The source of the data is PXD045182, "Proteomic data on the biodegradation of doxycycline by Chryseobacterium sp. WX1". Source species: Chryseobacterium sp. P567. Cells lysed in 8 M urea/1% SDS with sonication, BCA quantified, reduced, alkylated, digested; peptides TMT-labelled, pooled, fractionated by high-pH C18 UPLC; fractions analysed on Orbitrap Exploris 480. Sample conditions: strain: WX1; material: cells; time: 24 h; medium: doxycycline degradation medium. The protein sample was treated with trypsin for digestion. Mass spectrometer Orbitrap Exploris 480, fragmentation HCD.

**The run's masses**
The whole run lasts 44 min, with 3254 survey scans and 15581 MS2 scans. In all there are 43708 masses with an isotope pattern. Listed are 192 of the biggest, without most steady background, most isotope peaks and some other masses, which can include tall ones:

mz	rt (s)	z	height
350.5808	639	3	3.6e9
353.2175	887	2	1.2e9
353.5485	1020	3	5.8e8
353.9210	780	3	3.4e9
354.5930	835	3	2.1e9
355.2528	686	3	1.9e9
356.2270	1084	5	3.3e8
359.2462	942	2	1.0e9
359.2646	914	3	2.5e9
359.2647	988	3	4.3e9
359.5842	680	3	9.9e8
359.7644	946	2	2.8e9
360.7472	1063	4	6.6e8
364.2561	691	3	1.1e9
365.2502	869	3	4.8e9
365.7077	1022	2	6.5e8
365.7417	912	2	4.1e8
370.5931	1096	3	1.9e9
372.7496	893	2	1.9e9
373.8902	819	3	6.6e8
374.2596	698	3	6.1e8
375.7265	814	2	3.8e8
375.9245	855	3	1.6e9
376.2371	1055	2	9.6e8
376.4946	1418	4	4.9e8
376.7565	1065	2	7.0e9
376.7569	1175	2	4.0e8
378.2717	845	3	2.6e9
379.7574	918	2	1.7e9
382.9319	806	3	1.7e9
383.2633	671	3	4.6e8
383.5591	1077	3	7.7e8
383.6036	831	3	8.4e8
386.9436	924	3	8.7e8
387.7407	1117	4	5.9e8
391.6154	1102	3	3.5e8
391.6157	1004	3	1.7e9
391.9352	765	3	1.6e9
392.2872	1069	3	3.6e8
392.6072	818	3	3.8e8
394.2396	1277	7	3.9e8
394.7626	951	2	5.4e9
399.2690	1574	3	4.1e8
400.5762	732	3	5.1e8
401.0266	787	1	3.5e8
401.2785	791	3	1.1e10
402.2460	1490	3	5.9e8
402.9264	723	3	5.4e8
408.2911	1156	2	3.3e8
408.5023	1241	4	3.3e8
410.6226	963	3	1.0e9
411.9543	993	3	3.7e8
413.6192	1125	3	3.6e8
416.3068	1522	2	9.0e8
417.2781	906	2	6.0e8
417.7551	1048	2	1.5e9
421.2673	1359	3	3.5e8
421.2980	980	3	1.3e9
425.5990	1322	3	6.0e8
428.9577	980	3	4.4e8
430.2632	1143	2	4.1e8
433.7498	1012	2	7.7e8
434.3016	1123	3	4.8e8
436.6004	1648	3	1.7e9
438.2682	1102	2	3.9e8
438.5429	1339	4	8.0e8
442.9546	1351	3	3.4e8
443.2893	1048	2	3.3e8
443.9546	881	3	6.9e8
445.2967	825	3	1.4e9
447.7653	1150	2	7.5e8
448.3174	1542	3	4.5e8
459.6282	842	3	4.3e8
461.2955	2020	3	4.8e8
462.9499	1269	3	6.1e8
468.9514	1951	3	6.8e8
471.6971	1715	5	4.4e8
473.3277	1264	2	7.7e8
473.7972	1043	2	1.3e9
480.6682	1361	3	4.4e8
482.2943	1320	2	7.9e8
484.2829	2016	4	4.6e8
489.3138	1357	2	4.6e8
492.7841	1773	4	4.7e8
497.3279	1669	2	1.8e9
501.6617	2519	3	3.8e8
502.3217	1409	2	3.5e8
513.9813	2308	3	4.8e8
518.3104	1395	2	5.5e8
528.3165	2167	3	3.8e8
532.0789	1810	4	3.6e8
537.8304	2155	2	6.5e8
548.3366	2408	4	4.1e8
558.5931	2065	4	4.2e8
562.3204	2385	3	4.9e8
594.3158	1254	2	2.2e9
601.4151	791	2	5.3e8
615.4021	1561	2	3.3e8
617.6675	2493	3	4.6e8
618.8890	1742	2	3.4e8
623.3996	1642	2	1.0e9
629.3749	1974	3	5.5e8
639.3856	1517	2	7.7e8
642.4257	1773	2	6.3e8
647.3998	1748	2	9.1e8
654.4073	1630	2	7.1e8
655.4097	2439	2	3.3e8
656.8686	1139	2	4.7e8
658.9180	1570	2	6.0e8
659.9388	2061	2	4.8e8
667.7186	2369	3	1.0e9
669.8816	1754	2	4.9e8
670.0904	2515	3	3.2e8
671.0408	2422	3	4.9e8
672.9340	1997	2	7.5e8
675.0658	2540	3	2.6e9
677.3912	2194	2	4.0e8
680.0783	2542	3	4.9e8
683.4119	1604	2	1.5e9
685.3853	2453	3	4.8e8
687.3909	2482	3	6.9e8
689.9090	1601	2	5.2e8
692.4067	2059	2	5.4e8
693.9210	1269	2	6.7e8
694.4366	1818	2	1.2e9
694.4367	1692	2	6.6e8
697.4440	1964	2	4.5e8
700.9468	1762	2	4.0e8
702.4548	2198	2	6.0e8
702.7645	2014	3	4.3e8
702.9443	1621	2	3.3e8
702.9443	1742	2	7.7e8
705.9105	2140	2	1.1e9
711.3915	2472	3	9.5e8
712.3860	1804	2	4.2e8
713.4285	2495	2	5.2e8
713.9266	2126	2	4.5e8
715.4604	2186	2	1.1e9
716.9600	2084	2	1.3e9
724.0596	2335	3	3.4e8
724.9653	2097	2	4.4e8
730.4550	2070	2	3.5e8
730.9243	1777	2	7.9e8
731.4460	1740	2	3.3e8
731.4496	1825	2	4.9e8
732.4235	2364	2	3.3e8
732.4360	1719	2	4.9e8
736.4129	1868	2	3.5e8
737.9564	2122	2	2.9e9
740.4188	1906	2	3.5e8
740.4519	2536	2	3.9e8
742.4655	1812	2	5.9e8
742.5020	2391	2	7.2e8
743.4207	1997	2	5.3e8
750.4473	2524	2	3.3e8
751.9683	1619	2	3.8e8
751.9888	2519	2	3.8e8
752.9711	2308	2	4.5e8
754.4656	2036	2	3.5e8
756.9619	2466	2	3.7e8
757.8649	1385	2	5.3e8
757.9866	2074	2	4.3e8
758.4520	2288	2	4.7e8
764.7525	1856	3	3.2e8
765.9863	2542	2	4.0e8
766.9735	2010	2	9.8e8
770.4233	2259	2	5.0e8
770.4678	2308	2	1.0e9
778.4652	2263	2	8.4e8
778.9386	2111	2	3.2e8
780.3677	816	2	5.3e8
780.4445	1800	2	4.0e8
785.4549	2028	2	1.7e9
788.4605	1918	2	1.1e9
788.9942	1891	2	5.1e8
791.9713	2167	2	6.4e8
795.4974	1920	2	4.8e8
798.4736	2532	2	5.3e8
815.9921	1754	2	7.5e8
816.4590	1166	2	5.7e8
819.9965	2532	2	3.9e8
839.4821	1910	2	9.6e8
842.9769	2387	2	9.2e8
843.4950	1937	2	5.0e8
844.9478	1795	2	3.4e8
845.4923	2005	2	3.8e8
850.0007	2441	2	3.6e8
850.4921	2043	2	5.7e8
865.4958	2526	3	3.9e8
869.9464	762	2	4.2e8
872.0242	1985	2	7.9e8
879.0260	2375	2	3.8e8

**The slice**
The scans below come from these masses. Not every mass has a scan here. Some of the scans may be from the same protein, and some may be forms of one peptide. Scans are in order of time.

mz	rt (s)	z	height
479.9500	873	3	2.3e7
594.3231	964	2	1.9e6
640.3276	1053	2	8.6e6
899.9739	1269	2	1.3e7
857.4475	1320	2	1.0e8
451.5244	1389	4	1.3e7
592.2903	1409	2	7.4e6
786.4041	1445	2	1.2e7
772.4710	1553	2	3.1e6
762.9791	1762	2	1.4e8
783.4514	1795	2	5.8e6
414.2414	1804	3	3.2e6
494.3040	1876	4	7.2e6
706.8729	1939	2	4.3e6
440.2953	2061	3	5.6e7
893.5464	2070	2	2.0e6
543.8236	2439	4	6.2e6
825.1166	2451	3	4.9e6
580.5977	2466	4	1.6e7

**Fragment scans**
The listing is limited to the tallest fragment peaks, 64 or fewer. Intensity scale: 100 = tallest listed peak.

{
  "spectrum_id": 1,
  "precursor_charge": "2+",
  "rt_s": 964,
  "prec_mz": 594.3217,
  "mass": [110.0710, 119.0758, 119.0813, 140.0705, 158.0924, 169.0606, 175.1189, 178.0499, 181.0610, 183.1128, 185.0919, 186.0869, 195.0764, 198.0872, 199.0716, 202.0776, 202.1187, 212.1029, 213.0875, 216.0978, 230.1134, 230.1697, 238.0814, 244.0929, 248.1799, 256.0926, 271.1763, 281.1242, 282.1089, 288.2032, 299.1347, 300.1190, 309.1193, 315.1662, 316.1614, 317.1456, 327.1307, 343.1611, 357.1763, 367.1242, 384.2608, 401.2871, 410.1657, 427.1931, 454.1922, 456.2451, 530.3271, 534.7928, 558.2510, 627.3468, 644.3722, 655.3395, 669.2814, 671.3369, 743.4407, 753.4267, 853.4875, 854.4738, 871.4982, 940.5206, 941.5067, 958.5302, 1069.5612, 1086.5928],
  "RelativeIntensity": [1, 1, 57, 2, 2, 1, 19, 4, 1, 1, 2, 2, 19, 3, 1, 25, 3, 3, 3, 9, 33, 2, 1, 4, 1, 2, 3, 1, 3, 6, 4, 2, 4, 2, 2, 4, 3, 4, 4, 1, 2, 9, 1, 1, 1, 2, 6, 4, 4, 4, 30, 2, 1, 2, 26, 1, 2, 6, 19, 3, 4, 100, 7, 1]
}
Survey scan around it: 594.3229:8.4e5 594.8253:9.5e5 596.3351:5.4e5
Suggested sequence: TQSQVNEIIR
Chance of being right: 0.99
What each peak is: 175.1189: y1 +R | 288.2032: y2 +I | 401.2871: y3 +I | 530.3271: y4 +E | 644.3722: y5 +N | 743.4407: y6 +V | 871.4982: y7 +Q | 958.5302: y8 +S | 1086.5928: y9 +Q | 230.1134: b2 +TQ | 317.1456: b3 +S | 158.0924: y1-NH3 | 271.1763: y2-NH3 | 384.2608: y3-NH3 | 627.3468: y5-NH3 | 853.4875: y7-H2O | 854.4738: y7-NH3 | 940.5206: y8-H2O | 941.5067: y8-NH3 | 1069.5612: y9-NH3 | 534.7928: y9-H2O^2 | 212.1029: b2-H2O | 213.0875: b2-NH3 | 299.1347: b3-H2O | 300.1190: b3-NH3 | 427.1931: b4-H2O | 202.1187: a2 | 198.0872: internal-QS-H2O | 216.0978: internal-QS | 244.0929: internal-NE | 315.1662: internal-SQV | 343.1611: internal-VNE | 357.1763: internal-NEI | 456.2451: internal-VNEI

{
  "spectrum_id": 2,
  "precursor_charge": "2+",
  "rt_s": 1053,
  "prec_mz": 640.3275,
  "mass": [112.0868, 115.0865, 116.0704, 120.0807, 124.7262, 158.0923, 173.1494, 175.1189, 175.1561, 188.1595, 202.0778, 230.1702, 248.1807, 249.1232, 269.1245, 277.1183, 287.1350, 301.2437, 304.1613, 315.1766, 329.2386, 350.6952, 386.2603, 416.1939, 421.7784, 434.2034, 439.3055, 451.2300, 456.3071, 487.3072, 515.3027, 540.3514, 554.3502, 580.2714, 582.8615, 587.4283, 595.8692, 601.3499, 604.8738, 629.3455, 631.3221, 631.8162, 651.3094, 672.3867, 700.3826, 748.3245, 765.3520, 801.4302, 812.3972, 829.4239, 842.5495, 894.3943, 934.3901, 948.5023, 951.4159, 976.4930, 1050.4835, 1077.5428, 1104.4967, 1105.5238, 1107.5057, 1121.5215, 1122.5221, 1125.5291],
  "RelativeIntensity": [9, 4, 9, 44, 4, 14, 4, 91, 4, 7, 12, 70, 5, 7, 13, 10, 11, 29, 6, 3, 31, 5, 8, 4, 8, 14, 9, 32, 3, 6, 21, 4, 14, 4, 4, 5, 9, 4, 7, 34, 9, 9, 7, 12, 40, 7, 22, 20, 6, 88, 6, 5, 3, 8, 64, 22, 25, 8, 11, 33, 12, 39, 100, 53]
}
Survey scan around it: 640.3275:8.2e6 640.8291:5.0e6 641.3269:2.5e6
Suggested sequence: [+229.1629]-VGENAEFER
Chance of being right: 0.99
What each peak is: 175.1189: y1 +R | 304.1613: y2 +E | 451.2300: y3 +F | 580.2714: y4 +E | 651.3094: y5 +A | 765.3520: y6 +N | 894.3943: y7 +E | 951.4159: y8 +G | 329.2386: b1 +[+229.1629]-V | 386.2603: b2 +G | 515.3027: b3 +E | 629.3455: b4 +N | 700.3826: b5 +A | 829.4239: b6 +E | 976.4930: b7 +F | 158.0923: y1-NH3 | 287.1350: y2-NH3 | 434.2034: y3-NH3 | 748.3245: y6-NH3 | 934.3901: y8-NH3 | 812.3972: b6-NH3 | 301.2437: a1 | 487.3072: a3 | 601.3499: a4 | 672.3867: a5 | 801.4302: a6 | 948.5023: a7 | 631.3221: prec-H2O^2 | 631.8162: prec-NH3^2 | 249.1232: internal-EF-CO | 277.1183: internal-EF | 112.0868: Imm-R-NH3 | 120.0807: Imm-F | 230.1702: intact tag

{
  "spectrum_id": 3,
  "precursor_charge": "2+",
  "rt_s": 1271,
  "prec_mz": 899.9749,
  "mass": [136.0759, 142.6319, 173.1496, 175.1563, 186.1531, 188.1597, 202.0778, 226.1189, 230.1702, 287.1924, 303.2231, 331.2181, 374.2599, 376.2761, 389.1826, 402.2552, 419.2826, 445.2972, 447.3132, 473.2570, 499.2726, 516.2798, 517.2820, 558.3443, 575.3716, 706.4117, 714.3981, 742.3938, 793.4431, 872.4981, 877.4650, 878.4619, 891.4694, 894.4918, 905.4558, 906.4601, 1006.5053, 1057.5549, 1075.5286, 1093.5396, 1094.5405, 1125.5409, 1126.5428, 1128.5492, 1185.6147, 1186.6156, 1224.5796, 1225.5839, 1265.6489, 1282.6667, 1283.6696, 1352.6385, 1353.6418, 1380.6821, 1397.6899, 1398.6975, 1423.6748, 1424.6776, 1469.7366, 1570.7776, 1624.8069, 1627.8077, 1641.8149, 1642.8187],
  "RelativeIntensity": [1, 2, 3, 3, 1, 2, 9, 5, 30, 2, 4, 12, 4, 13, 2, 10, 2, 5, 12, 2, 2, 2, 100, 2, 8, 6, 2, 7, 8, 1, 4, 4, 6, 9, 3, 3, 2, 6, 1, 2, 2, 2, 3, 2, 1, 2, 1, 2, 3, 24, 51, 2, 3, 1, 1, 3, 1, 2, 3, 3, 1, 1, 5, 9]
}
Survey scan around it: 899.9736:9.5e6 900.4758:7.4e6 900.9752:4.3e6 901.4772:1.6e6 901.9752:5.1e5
Suggested sequence: [+229.1629]-TADPQYTSMQAK[+229.1629]
Chance of being right: 0.99
What each peak is: 376.2761: y1 +K[+229.1629] | 447.3132: y2 +A | 575.3716: y3 +Q | 706.4117: y4 +M | 793.4431: y5 +S | 894.4918: y6 +T | 1057.5549: y7 +Y | 1185.6147: y8 +Q | 1282.6667: y9 +P | 1397.6899: y10 +D | 331.2181: b1 +[+229.1629]-T | 402.2552: b2 +A | 517.2820: b3 +D | 742.3938: b5 +PQ | 905.4558: b6 +Y | 1006.5053: b7 +T | 1093.5396: b8 +S | 1224.5796: b9 +M | 1352.6385: b10 +Q | 1423.6748: b11 +A | 558.3443: y3-NH3 | 877.4650: y6-NH3 | 1265.6489: y9-NH3 | 499.2726: b3-H2O | 1075.5286: b8-H2O | 303.2231: a1 | 374.2599: a2 | 714.3981: a5 | 891.4694: prec-NH3^2 | 226.1189: internal-PQ | 389.1826: internal-PQY | 136.0759: Imm-Y | 230.1702: intact tag | 878.4619: y6-NH3 M+1 | 1094.5405: b8 M+1 | 1225.5839: b9 M+1 | 1424.6776: b11 M+1

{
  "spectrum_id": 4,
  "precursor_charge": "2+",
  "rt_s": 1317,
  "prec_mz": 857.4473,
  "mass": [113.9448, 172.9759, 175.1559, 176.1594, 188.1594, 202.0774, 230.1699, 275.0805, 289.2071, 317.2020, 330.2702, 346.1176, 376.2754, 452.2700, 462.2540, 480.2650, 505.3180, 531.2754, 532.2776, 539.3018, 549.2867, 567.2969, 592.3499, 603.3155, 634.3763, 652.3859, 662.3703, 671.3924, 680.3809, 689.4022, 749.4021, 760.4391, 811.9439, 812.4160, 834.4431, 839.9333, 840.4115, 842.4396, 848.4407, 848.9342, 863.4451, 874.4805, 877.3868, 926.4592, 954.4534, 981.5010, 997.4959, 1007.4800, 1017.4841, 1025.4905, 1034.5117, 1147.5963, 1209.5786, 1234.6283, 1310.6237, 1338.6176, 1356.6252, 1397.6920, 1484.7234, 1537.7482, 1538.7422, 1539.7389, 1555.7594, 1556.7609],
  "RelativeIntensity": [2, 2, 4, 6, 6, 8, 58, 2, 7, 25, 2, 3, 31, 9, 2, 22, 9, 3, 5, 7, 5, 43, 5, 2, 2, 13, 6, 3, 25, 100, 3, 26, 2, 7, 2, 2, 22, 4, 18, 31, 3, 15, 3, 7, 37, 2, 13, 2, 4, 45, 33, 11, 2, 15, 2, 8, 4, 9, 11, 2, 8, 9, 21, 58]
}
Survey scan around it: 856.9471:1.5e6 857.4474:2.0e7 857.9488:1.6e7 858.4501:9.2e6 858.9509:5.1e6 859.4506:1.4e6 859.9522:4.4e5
Suggested sequence: [+229.1629]-SYSIC[+57.0215]NAPSEK[+229.1629]
Chance of being right: 0.99
What each peak is: 376.2754: y1 +K[+229.1629] | 505.3180: y2 +E | 592.3499: y3 +S | 689.4022: y4 +P | 760.4391: y5 +A | 874.4805: y6 +N | 1034.5117: y7 +C[+57.0215] | 1147.5963: y8 +I | 1234.6283: y9 +S | 1397.6920: y10 +Y | 317.2020: b1 +[+229.1629]-S | 480.2650: b2 +Y | 567.2969: b3 +S | 680.3809: b4 +I | 840.4115: b5 +C[+57.0215] | 954.4534: b6 +N | 1025.4905: b7 +A | 1209.5786: b9 +PS | 1338.6176: b10 +E | 671.3924: y4-H2O | 1017.4841: y7-NH3 | 462.2540: b2-H2O | 549.2867: b3-H2O | 662.3703: b4-H2O | 1007.4800: b7-H2O | 289.2071: a1 | 452.2700: a2 | 539.3018: a3 | 652.3859: a4 | 812.4160: a5 | 926.4592: a6 | 997.4959: a7 | 1310.6237: a10 | 848.4407: prec-H2O^2 | 848.9342: prec-NH3^2 | 275.0805: internal-C[+57.0215]N | 346.1176: internal-C[+57.0215]NA | 230.1699: intact tag

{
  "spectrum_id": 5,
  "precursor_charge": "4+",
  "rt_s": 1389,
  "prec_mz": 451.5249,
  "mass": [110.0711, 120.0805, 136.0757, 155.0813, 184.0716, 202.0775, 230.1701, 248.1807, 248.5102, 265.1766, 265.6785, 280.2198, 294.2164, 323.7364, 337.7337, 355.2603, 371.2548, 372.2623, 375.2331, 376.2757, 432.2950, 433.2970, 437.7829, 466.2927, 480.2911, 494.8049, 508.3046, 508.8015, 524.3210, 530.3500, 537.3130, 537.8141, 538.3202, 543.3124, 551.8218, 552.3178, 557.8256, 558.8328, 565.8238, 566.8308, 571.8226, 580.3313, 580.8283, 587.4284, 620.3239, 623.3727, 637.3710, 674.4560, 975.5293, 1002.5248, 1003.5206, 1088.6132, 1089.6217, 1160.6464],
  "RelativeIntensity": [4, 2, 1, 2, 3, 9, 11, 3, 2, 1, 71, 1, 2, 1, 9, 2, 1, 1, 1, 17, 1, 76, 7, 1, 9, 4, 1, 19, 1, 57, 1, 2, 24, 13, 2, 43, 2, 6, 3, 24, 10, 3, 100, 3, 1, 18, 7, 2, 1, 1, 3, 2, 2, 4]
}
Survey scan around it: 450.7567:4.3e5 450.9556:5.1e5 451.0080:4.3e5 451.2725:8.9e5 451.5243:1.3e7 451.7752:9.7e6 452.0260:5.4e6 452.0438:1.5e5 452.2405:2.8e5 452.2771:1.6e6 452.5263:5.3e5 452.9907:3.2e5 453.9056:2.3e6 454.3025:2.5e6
Suggested sequence: [+229.1629]-K[+229.1629]SPMGGSGLPGK[+229.1629]
Chance of being right: 0.99
What each peak is: 376.2757: y1 +K[+229.1629] | 433.2970: y2 +G | 530.3500: y3 +P | 265.6785: y3^2 | 587.4284: b1 +[+229.1629]-K[+229.1629] | 294.2164: b1^2 | 674.4560: b2 +S | 337.7337: b2^2 | 480.2911: b5^2 +PMG | 508.8015: b6^2 +G | 552.3178: b7^2 +S | 1160.6464: b8 +G | 580.8283: b8^2 | 637.3710: b9^2 +L | 543.3124: b7-H2O^2 | 571.8226: b8-H2O^2 | 155.0813: internal-PG | 230.1701: intact tag

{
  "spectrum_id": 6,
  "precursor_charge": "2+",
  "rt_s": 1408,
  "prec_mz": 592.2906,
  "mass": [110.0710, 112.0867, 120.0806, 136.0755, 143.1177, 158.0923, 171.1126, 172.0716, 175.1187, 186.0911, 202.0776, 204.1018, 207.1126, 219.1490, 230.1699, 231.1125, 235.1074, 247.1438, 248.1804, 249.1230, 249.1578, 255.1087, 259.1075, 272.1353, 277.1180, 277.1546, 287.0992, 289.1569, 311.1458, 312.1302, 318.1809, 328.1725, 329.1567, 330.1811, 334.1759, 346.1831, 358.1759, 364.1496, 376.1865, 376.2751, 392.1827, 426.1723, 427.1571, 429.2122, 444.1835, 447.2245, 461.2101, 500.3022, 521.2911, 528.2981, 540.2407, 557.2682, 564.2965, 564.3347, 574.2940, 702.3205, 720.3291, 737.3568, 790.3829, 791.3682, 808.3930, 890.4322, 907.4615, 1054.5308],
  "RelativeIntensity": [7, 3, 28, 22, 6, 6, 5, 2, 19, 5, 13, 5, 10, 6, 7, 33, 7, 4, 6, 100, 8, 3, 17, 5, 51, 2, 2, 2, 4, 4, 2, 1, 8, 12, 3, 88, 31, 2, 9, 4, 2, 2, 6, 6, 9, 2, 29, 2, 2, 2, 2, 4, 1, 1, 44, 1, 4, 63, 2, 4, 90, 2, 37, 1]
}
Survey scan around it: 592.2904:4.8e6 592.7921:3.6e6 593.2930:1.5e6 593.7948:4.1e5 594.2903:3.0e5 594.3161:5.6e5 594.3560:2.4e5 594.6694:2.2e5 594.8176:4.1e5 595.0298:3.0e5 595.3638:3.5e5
Suggested sequence: EFVAYIDGNR
Chance of being right: 0.99
What each peak is: 175.1187: y1 +R | 346.1831: y3 +GN | 461.2101: y4 +D | 574.2940: y5 +I | 737.3568: y6 +Y | 808.3930: y7 +A | 907.4615: y8 +V | 1054.5308: y9 +F | 277.1180: b2 +EF | 376.1865: b3 +V | 447.2245: b4 +A | 158.0923: y1-NH3 | 272.1353: y2-NH3 | 328.1725: y3-H2O | 329.1567: y3-NH3 | 444.1835: y4-NH3 | 557.2682: y5-NH3 | 720.3291: y6-NH3 | 790.3829: y7-H2O | 791.3682: y7-NH3 | 890.4322: y8-NH3 | 259.1075: b2-H2O | 358.1759: b3-H2O | 429.2122: b4-H2O | 249.1230: a2 | 143.1177: internal-VA-CO | 171.1126: internal-VA | 172.0716: internal-GN | 207.1126: internal-AY-CO | 219.1490: internal-FV-CO | 235.1074: internal-AY | 247.1438: internal-FV | 249.1578: internal-YI-CO | 277.1546: internal-YI | 287.0992: internal-DGN | 318.1809: internal-FVA | 334.1759: internal-VAY | 392.1827: internal-YID | 112.0867: Imm-R-NH3 | 120.0806: Imm-F | 136.0755: Imm-Y

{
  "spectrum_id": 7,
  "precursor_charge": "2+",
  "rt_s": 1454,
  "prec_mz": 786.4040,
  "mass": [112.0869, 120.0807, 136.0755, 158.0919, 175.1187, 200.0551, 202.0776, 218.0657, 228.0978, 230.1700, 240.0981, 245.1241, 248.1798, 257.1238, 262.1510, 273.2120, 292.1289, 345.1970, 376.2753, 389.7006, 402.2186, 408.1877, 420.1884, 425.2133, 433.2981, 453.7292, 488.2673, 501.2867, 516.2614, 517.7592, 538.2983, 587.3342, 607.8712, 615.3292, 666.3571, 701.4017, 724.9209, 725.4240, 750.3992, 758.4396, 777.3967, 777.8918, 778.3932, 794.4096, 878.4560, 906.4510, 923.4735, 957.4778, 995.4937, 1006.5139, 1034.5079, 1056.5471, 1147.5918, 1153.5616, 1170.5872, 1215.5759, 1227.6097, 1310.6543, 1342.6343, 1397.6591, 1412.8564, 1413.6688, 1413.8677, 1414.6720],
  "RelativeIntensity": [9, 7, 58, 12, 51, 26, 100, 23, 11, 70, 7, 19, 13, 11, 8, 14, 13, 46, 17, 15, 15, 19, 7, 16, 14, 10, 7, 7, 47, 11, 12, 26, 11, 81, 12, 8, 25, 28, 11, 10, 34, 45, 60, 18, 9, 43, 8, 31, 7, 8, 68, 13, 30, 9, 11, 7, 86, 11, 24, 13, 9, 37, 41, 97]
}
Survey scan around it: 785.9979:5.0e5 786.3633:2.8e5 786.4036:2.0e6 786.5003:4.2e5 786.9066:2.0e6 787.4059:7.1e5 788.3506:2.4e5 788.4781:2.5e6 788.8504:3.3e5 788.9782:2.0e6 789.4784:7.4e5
Suggested sequence: [+229.1629]-DGNVYQQIYSR
Chance of being right: 0.99
What each peak is: 175.1187: y1 +R | 262.1510: y2 +S | 425.2133: y3 +Y | 538.2983: y4 +I | 666.3571: y5 +Q | 794.4096: y6 +Q | 957.4778: y7 +Y | 1056.5471: y8 +V | 1170.5872: y9 +N | 1227.6097: y10 +G | 345.1970: b1 +[+229.1629]-D | 402.2186: b2 +G | 516.2614: b3 +N | 615.3292: b4 +V | 778.3932: b5 +Y | 906.4510: b6 +Q | 1034.5079: b7 +Q | 1147.5918: b8 +I | 1310.6543: b9 +Y | 158.0919: y1-NH3 | 245.1241: y2-NH3 | 408.1877: y3-NH3 | 1153.5616: y9-NH3 | 488.2673: a3 | 587.3342: a4 | 750.3992: a5 | 878.4560: a6 | 1006.5139: a7 | 777.3967: prec-H2O^2 | 777.8918: prec-NH3^2 | 257.1238: internal-QQ | 292.1289: internal-YQ | 420.1884: internal-YQQ | 112.0869: Imm-R-NH3 | 136.0755: Imm-Y | 230.1700: intact tag

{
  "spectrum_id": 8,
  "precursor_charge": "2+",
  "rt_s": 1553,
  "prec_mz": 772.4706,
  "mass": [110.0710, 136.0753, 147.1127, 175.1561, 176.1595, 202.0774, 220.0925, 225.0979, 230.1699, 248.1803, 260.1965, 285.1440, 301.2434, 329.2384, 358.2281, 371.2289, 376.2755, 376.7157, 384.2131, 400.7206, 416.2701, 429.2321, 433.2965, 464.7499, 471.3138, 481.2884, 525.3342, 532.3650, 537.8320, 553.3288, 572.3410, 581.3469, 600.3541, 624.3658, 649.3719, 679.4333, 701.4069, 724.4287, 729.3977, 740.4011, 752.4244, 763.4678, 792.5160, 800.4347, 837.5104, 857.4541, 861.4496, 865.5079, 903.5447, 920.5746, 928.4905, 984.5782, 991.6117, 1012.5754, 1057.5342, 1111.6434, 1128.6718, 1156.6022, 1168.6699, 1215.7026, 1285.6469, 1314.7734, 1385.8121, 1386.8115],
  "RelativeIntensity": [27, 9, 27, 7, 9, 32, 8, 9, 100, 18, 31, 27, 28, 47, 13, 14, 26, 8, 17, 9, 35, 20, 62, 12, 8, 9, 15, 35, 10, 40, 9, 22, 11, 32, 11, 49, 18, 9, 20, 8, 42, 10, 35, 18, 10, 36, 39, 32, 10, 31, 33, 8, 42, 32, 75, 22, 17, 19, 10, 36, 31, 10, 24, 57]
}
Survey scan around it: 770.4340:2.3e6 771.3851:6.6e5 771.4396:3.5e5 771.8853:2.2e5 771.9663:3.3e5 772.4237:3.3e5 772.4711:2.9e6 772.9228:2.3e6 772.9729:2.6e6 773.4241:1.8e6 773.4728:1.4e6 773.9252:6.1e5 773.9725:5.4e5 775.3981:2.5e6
Suggested sequence: [+229.1629]-VSHAQLFVGK[+229.1629]
Chance of being right: 0.99
What each peak is: 376.2755: y1 +K[+229.1629] | 433.2965: y2 +G | 532.3650: y3 +V | 679.4333: y4 +F | 792.5160: y5 +L | 920.5746: y6 +Q | 991.6117: y7 +A | 1128.6718: y8 +H | 1215.7026: y9 +S | 329.2384: b1 +[+229.1629]-V | 416.2701: b2 +S | 553.3288: b3 +H | 624.3658: b4 +A | 752.4244: b5 +Q | 376.7157: b5^2 | 865.5079: b6 +L | 1012.5754: b7 +F | 1111.6434: b8 +V | 1168.6699: b9 +G | 903.5447: y6-NH3 | 301.2434: a1 | 525.3342: a3 | 724.4287: a5 | 837.5104: a6 | 984.5782: a7 | 763.4678: prec-H2O^2 | 225.0979: internal-SH | 110.0710: Imm-H | 230.1699: intact tag

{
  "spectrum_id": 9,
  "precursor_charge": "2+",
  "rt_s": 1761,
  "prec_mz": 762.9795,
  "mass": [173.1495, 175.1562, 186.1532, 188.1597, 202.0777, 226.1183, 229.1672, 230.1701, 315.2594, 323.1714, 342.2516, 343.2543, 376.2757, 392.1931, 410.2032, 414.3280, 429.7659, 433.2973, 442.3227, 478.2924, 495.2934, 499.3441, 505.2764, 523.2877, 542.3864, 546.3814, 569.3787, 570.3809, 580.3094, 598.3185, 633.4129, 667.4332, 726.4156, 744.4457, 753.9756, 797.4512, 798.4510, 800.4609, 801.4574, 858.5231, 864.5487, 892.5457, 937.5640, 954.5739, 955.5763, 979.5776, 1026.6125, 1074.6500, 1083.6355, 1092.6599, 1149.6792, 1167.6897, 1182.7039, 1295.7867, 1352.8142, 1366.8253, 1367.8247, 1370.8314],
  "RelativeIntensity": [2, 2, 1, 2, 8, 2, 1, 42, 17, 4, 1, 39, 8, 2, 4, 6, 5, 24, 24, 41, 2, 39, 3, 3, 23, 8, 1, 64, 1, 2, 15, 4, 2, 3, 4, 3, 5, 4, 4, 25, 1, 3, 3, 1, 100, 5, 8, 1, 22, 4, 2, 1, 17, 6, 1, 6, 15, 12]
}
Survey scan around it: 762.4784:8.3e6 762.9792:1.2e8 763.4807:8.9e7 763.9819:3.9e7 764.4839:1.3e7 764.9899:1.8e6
Suggested sequence: [+229.1629]-LVGAPPQSIGK[+229.1629]
Chance of being right: 0.99
What each peak is: 376.2757: y1 +K[+229.1629] | 433.2973: y2 +G | 546.3814: y3 +I | 633.4129: y4 +S | 858.5231: y6 +PQ | 429.7659: y6^2 | 955.5763: y7 +P | 478.2924: y7^2 | 1026.6125: y8 +A | 1083.6355: y9 +G | 1182.7039: y10 +V | 343.2543: b1 +[+229.1629]-L | 442.3227: b2 +V | 499.3441: b3 +G | 570.3809: b4 +A | 667.4332: b5 +P | 892.5457: b7 +PQ | 979.5776: b8 +S | 1092.6599: b9 +I | 1149.6792: b10 +G | 744.4457: y5-NH3 | 937.5640: y7-H2O | 1074.6500: b9-H2O | 315.2594: a1 | 414.3280: a2 | 542.3864: a4 | 864.5487: a7 | 753.9756: prec-H2O^2 | 226.1183: internal-PQ | 323.1714: internal-PPQ | 410.2032: internal-PPQS | 523.2877: internal-PPQSI | 580.3094: internal-PPQSIG | 230.1701: intact tag

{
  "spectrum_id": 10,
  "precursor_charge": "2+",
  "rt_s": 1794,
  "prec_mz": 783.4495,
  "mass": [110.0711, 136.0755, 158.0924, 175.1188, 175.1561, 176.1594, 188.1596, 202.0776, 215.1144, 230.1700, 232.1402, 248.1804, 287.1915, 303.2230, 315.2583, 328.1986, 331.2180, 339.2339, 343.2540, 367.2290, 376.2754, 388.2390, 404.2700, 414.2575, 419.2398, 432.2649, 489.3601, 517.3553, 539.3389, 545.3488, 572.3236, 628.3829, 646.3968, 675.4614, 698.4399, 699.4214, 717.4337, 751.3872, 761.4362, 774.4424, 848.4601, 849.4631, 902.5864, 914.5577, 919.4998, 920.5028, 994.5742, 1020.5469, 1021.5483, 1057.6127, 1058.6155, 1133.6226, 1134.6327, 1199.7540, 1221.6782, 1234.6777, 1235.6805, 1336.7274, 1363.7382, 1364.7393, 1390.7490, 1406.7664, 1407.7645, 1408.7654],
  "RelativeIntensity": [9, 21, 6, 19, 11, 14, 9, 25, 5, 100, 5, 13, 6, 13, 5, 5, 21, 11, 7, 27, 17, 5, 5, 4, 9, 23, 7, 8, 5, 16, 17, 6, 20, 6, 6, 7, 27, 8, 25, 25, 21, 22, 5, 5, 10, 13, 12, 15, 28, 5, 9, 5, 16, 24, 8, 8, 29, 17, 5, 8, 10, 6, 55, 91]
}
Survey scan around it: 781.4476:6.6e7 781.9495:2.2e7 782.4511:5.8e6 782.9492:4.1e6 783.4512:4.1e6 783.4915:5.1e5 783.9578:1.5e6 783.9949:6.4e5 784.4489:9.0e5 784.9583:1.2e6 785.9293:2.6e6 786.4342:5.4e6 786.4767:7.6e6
Suggested sequence: [+229.1629]-INN[+0.9840]NIEVYK[+229.1629]
Chance of being right: 0.30
Other possibilities: [+229.1629]-IN[+0.9840]NNIEVYK[+229.1629], 0.10
What each peak is (first sequence): 376.2754: y1 +K[+229.1629] | 539.3389: y2 +Y | 994.5742: y6 | 343.2540: b1 +[+229.1629]-I | 572.3236: b3 +NN[+0.9840] | 315.2583: a1 | 774.4424: prec-H2O^2 | 136.0755: Imm-Y | 230.1700: intact tag

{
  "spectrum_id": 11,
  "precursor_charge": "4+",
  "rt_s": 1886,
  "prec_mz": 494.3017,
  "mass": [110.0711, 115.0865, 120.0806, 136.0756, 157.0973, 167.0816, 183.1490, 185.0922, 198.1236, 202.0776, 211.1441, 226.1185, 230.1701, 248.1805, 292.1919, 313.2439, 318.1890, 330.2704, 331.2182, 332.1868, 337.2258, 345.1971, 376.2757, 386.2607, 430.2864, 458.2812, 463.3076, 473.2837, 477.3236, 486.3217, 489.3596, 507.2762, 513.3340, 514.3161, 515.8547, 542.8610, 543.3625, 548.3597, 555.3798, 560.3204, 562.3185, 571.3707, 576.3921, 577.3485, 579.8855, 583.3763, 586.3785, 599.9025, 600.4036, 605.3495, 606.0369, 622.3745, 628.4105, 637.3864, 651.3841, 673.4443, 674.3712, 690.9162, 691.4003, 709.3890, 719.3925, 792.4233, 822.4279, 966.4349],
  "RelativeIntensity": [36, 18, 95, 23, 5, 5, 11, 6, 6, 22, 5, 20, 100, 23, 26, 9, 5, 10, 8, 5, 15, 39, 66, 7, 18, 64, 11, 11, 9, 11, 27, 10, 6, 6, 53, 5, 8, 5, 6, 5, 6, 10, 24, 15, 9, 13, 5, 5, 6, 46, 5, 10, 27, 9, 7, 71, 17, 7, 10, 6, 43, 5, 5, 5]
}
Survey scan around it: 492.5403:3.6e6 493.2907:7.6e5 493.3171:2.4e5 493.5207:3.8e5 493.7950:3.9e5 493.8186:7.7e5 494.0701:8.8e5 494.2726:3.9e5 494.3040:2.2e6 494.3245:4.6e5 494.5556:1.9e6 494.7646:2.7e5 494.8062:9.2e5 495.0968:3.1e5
Suggested sequence: [+229.1629]-DIFNPQK[+229.1629]PSIK[+229.1629]
Chance of being right: 0.90
What each peak is: 376.2757: y1 +K[+229.1629] | 489.3596: y2 +I | 576.3921: y3 +S | 673.4443: y4 +P | 337.2258: y4^2 | 515.8547: y5^2 +K[+229.1629] | 579.8855: y6^2 +Q | 628.4105: y7^2 +P | 345.1971: b1 +[+229.1629]-D | 458.2812: b2 +I | 605.3495: b3 +F | 719.3925: b4 +N | 651.3841: b7^2 +PQK[+229.1629] | 571.3707: y6-NH3^2 | 691.4003: b8-NH3^2 | 430.2864: a2 | 577.3485: a3 | 157.0973: internal-PS-CO | 167.0816: internal-PS-H2O | 185.0922: internal-PS | 198.1236: internal-PQ-CO | 226.1185: internal-PQ | 486.3217: internal-QK[+229.1629] | 583.3763: internal-PQK[+229.1629] | 120.0806: Imm-F | 230.1701: intact tag

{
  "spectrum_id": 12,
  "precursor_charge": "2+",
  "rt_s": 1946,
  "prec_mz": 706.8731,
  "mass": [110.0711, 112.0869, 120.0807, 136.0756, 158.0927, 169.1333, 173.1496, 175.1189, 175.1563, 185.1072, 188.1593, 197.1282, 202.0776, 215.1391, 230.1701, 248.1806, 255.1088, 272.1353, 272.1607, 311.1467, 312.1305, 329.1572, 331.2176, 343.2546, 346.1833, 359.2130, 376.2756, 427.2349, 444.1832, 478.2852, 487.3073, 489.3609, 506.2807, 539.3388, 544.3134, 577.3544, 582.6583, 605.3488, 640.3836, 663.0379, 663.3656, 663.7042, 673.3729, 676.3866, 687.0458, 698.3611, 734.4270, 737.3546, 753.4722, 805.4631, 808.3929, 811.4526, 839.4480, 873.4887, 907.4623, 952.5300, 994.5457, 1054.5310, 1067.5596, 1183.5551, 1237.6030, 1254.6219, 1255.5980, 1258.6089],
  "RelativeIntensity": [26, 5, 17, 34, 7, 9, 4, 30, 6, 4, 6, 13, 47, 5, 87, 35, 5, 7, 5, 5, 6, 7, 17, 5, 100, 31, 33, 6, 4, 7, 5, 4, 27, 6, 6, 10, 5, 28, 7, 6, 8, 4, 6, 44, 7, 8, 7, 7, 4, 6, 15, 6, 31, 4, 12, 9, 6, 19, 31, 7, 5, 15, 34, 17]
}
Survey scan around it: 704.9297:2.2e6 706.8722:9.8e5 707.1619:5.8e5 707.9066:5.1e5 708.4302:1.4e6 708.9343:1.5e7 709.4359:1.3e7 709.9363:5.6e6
Relative to scan 6, this peptide measures about 229.16 Da heavier. The peaks in common include that scan's y1, y3, y6, y7, y8 and y9. Moved by the same mass: that scan's b2 to 506.2807, b3 to 605.3488, b4 to 676.3866.
Suggested sequence: [+229.1629]-EFVAYIDGNR
Chance of being right: 0.99
What each peak is: 175.1189: y1 +R | 346.1833: y3 +GN | 737.3546: y6 +YID | 808.3929: y7 +A | 907.4623: y8 +V | 1054.5310: y9 +F | 359.2130: b1 +[+229.1629]-E | 506.2807: b2 +F | 605.3488: b3 +V | 676.3866: b4 +A | 839.4480: b5 +Y | 952.5300: b6 +I | 1067.5596: b7 +D | 158.0927: y1-NH3 | 272.1353: y2-NH3 | 329.1572: y3-NH3 | 444.1832: y4-NH3 | 331.2176: a1 | 478.2852: a2 | 577.3544: a3 | 811.4526: a5 | 698.3611: prec-NH3^2 | 112.0869: Imm-R-NH3 | 120.0807: Imm-F | 136.0756: Imm-Y | 230.1701: intact tag

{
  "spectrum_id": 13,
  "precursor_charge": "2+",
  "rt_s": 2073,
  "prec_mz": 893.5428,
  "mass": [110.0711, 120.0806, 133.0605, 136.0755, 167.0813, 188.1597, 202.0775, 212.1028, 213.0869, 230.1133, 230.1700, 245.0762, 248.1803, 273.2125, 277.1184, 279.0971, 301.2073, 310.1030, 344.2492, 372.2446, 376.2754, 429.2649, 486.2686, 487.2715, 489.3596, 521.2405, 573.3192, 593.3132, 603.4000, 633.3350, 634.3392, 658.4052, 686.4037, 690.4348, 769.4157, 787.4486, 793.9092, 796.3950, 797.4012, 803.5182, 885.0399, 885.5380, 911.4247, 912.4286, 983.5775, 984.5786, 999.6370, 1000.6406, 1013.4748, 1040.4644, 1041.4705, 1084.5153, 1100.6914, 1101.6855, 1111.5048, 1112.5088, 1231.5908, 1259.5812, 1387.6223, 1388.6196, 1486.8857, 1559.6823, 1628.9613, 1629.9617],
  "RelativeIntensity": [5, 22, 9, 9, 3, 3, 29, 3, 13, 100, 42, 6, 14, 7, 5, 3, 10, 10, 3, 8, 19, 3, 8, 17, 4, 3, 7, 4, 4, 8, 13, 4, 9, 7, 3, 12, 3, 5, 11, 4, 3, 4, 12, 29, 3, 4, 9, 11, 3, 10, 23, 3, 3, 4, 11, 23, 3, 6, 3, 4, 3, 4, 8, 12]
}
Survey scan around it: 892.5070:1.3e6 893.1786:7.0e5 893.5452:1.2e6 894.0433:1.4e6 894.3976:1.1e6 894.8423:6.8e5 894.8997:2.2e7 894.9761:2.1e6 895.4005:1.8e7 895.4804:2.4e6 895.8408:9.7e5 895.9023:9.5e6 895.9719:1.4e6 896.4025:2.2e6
Suggested sequence: [+229.1629]-AAGSGITPVLSNIK[+229.1629]
Chance of being right: 0.99
What each peak is: 376.2754: y1 +K[+229.1629] | 489.3596: y2 +I | 603.4000: y3 +N | 690.4348: y4 +S | 803.5182: y5 +L | 999.6370: y7 +PV | 1100.6914: y8 +T | 301.2073: b1 +[+229.1629]-A | 372.2446: b2 +A | 429.2649: b3 +G | 573.3192: b5 +SG | 686.4037: b6 +I | 787.4486: b7 +T | 983.5775: b9 +PV | 273.2125: a1 | 344.2492: a2 | 658.4052: a6 | 885.0399: prec-NH3^2 | 230.1700: intact tag | 885.5380: prec-NH3^2 M+1 | 984.5786: b9 M+1 | 1000.6406: y7 M+1 | 1101.6855: y8 M+1

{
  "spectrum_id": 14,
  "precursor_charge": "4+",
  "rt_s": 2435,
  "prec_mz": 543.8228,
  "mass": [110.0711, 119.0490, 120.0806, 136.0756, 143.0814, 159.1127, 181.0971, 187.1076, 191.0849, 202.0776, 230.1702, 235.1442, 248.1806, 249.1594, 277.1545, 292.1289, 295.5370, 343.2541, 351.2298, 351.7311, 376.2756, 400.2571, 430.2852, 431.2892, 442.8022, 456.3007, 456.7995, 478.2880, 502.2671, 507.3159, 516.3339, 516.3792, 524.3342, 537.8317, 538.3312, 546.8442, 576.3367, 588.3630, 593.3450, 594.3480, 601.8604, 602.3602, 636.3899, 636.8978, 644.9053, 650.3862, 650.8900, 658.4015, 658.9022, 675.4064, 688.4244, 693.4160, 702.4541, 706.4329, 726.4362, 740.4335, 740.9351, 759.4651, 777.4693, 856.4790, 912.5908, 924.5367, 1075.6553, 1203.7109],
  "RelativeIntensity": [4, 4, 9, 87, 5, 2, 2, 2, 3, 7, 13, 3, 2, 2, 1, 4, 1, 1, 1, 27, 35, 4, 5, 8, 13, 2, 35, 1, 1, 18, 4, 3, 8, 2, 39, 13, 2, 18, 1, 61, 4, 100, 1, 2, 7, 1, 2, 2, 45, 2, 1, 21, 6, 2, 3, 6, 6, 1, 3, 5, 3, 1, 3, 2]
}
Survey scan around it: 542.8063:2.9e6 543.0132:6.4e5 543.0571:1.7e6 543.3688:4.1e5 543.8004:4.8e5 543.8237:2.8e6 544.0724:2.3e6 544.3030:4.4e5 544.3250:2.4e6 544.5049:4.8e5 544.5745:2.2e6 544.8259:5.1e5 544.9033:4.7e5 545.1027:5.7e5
Suggested sequence: [+229.1629]-K[+229.1629]DPIYQLYVSMK[+229.1629]
Chance of being right: 0.99
What each peak is: 376.2756: y1 +K[+229.1629] | 507.3159: y2 +M | 594.3480: y3 +S | 693.4160: y4 +V | 856.4790: y5 +Y | 702.4541: b2 +[+229.1629]-K[+229.1629]D | 351.7311: b2^2 | 400.2571: b3^2 +P | 912.5908: b4 +I | 456.7995: b4^2 | 1075.6553: b5 +Y | 538.3312: b5^2 | 1203.7109: b6 +Q | 602.3602: b6^2 | 658.9022: b7^2 +L | 740.4335: b8^2 +Y | 576.3367: y3-H2O | 675.4064: y4-H2O | 650.3862: b7-NH3^2 | 159.1127: internal-VS-CO | 187.1076: internal-VS | 249.1594: internal-IY-CO | 277.1545: internal-IY | 292.1289: internal-YQ | 502.2671: internal-PIYQ | 136.0756: Imm-Y | 230.1702: intact tag | 650.8900: b7-NH3^2 M+1 | 740.9351: b8^2 M+1

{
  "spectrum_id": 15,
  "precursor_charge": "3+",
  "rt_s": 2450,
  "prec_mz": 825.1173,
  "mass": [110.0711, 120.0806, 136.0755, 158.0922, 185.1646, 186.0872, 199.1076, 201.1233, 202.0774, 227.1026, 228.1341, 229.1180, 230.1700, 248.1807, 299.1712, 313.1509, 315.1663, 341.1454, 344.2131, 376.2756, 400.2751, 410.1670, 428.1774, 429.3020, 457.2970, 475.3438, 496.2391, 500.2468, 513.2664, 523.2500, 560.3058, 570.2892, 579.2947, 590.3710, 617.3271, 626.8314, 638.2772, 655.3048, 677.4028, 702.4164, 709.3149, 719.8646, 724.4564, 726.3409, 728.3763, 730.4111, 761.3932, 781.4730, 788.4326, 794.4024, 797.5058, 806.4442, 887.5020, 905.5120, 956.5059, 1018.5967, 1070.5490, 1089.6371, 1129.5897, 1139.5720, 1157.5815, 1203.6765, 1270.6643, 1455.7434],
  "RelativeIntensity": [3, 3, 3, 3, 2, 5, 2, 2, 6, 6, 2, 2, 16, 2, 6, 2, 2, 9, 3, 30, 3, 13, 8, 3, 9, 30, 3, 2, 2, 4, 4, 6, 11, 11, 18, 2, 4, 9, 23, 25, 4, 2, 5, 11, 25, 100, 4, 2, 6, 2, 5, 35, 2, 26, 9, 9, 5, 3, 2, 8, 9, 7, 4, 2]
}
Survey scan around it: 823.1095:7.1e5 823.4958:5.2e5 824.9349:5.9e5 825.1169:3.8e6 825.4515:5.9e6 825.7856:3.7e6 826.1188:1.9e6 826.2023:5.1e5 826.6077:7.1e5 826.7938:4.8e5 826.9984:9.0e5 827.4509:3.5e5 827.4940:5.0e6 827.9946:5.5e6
Suggested sequence: [+229.1629]-GLC[+57.0215]GIPENSINALVESDVK[+229.1629]
Chance of being right: 0.99
What each peak is: 376.2756: y1 +K[+229.1629] | 475.3438: y2 +V | 590.3710: y3 +D | 677.4028: y4 +S | 806.4442: y5 +E | 905.5120: y6 +V | 1018.5967: y7 +L | 1089.6371: y8 +A | 1203.6765: y9 +N | 400.2751: b2 +[+229.1629]-GL | 560.3058: b3 +C[+57.0215] | 617.3271: b4 +G | 730.4111: b5 +I | 956.5059: b7 +PE | 1070.5490: b8 +N | 1157.5815: b9 +S | 1270.6643: b10 +I | 1455.7434: b12 +NA | 788.4326: y5-H2O | 887.5020: y6-H2O | 1139.5720: b9-H2O | 702.4164: a5 | 1129.5897: a9 | 158.0922: internal-NA-CO | 186.0872: internal-NA | 199.1076: internal-PE-CO | 201.1233: internal-SI | 227.1026: internal-PE | 228.1341: internal-IN | 229.1180: internal-VE | 299.1712: internal-INA | 315.1663: internal-NSI | 341.1454: internal-PEN | 428.1774: internal-PENS | 655.3048: internal-PENSIN | 230.1700: intact tag

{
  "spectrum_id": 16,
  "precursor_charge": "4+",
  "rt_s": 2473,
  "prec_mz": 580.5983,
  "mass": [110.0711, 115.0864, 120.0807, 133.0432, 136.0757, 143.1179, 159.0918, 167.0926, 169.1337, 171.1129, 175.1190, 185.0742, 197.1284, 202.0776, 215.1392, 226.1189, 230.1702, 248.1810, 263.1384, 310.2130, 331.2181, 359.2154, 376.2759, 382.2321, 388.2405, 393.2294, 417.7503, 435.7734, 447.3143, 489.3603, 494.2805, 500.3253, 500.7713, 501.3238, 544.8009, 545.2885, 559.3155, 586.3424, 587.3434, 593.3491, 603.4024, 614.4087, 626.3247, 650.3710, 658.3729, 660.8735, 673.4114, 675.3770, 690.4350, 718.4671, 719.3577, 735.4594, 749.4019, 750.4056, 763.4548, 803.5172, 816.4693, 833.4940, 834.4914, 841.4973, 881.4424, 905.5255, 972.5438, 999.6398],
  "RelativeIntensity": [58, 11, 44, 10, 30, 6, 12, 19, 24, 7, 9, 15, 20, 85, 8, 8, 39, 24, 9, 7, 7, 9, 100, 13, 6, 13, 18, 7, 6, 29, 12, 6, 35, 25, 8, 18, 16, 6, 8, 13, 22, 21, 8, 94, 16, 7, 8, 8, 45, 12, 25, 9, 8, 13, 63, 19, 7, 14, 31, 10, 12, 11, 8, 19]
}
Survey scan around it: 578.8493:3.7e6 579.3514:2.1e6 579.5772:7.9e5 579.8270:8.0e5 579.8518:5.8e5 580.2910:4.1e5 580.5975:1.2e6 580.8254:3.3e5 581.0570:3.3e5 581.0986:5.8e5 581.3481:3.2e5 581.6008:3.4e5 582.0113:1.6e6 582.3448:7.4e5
Relative to scan 13, the neutral mass is about 533.29 Da heavier. Recurring here: scan 13's y1, y2, y3, y4, y5 and y7. Moved by the same mass: that scan's b1 to 834.4914 (b6 here), b2 to 905.5255 (b7 here).
Suggested sequence: [+229.1629]-TYVGLAAGSGITPVLSNIK[+229.1629]
Chance of being right: 0.99
What each peak is: 376.2759: y1 +K[+229.1629] | 489.3603: y2 +I | 603.4024: y3 +N | 690.4350: y4 +S | 803.5172: y5 +L | 999.6398: y7 +PV | 500.3253: y7^2 | 331.2181: b1 +[+229.1629]-T | 494.2805: b2 +Y | 593.3491: b3 +V | 650.3710: b4 +G | 763.4548: b5 +L | 834.4914: b6 +A | 905.5255: b7 +A | 673.4114: y4-NH3 | 735.4594: a5 | 310.2130: internal-PVL | 136.0757: Imm-Y | 230.1702: intact tag

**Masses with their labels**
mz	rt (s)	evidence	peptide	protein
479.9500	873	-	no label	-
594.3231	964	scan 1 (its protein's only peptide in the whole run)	TQSQVNEIIR	DUF4349 domain-containing protein (A0A411DM02) (rests on one peptide)
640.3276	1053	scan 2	[+229.1629]-VGENAEFER	CoA transferase subunit A (A0A411DLU1)
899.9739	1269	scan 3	[+229.1629]-TADPQYTSMQAK[+229.1629]	Dipeptidyl-peptidase (A0A411DN70)
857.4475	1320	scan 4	[+229.1629]-SYSIC[+57.0215]NAPSEK[+229.1629]	2Fe-2S iron-sulfur cluster binding domain-containing protein (A0A411DSN3)
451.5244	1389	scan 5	[+229.1629]-K[+229.1629]SPMGGSGLPGK[+229.1629]	gyrB
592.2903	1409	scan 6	EFVAYIDGNR	gyrB
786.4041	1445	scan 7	[+229.1629]-DGNVYQQIYSR	gyrB
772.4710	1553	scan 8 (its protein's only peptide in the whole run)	[+229.1629]-VSHAQLFVGK[+229.1629]	DNA polymerase III subunit delta (A0A5R9PJ83) (rests on one peptide)
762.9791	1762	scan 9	[+229.1629]-LVGAPPQSIGK[+229.1629]	Dipeptidyl-peptidase (A0A411DN70)
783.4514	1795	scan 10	[+229.1629]-INN[+0.9840]NIEVYK[+229.1629] (only a guess)	Dipeptidyl-peptidase (A0A411DN70), if the peptide is right
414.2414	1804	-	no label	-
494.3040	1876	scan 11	[+229.1629]-DIFNPQK[+229.1629]PSIK[+229.1629]	Dipeptidyl-peptidase (A0A411DN70)
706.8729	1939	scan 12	[+229.1629]-EFVAYIDGNR	gyrB
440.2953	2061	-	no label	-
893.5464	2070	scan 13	[+229.1629]-AAGSGITPVLSNIK[+229.1629]	2Fe-2S iron-sulfur cluster binding domain-containing protein (A0A411DSN3)
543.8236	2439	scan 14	[+229.1629]-K[+229.1629]DPIYQLYVSMK[+229.1629]	Dipeptidyl-peptidase (A0A411DN70)
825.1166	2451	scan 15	[+229.1629]-GLC[+57.0215]GIPENSINALVESDVK[+229.1629]	CoA transferase subunit A (A0A411DLU1)
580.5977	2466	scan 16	[+229.1629]-TYVGLAAGSGITPVLSNIK[+229.1629]	2Fe-2S iron-sulfur cluster binding domain-containing protein (A0A411DSN3)

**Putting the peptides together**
- Scans 2 and 15: 2 peptides of CoA transferase subunit A (EU348_08690, A0A411DLU1, Chryseobacterium indologenes). These scans cover residues 28-46 and 79-87 of its 233 residues.
- Scans 3, 9, 11 and 14: 4 peptides of Dipeptidyl-peptidase (EU348_11795, A0A411DN70, Chryseobacterium indologenes). These scans cover residues 47-57, 192-202, 512-523 and 529-540 of its 712 residues. Scan 10 may belong here too.
- Scans 4, 13 and 16: 3 peptides of 2Fe-2S iron-sulfur cluster binding domain-containing protein (EU348_20020, A0A411DSN3, Chryseobacterium indologenes). These scans cover residues 56-66 and 116-134 of its 361 residues.
- Scans 5, 6, 7 and 12: 3 peptides of DNA gyrase subunit B (gyrB, A0A411DLW2, Chryseobacterium indologenes). These scans cover residues 137-147, 229-238 and 400-411 of its 644 residues.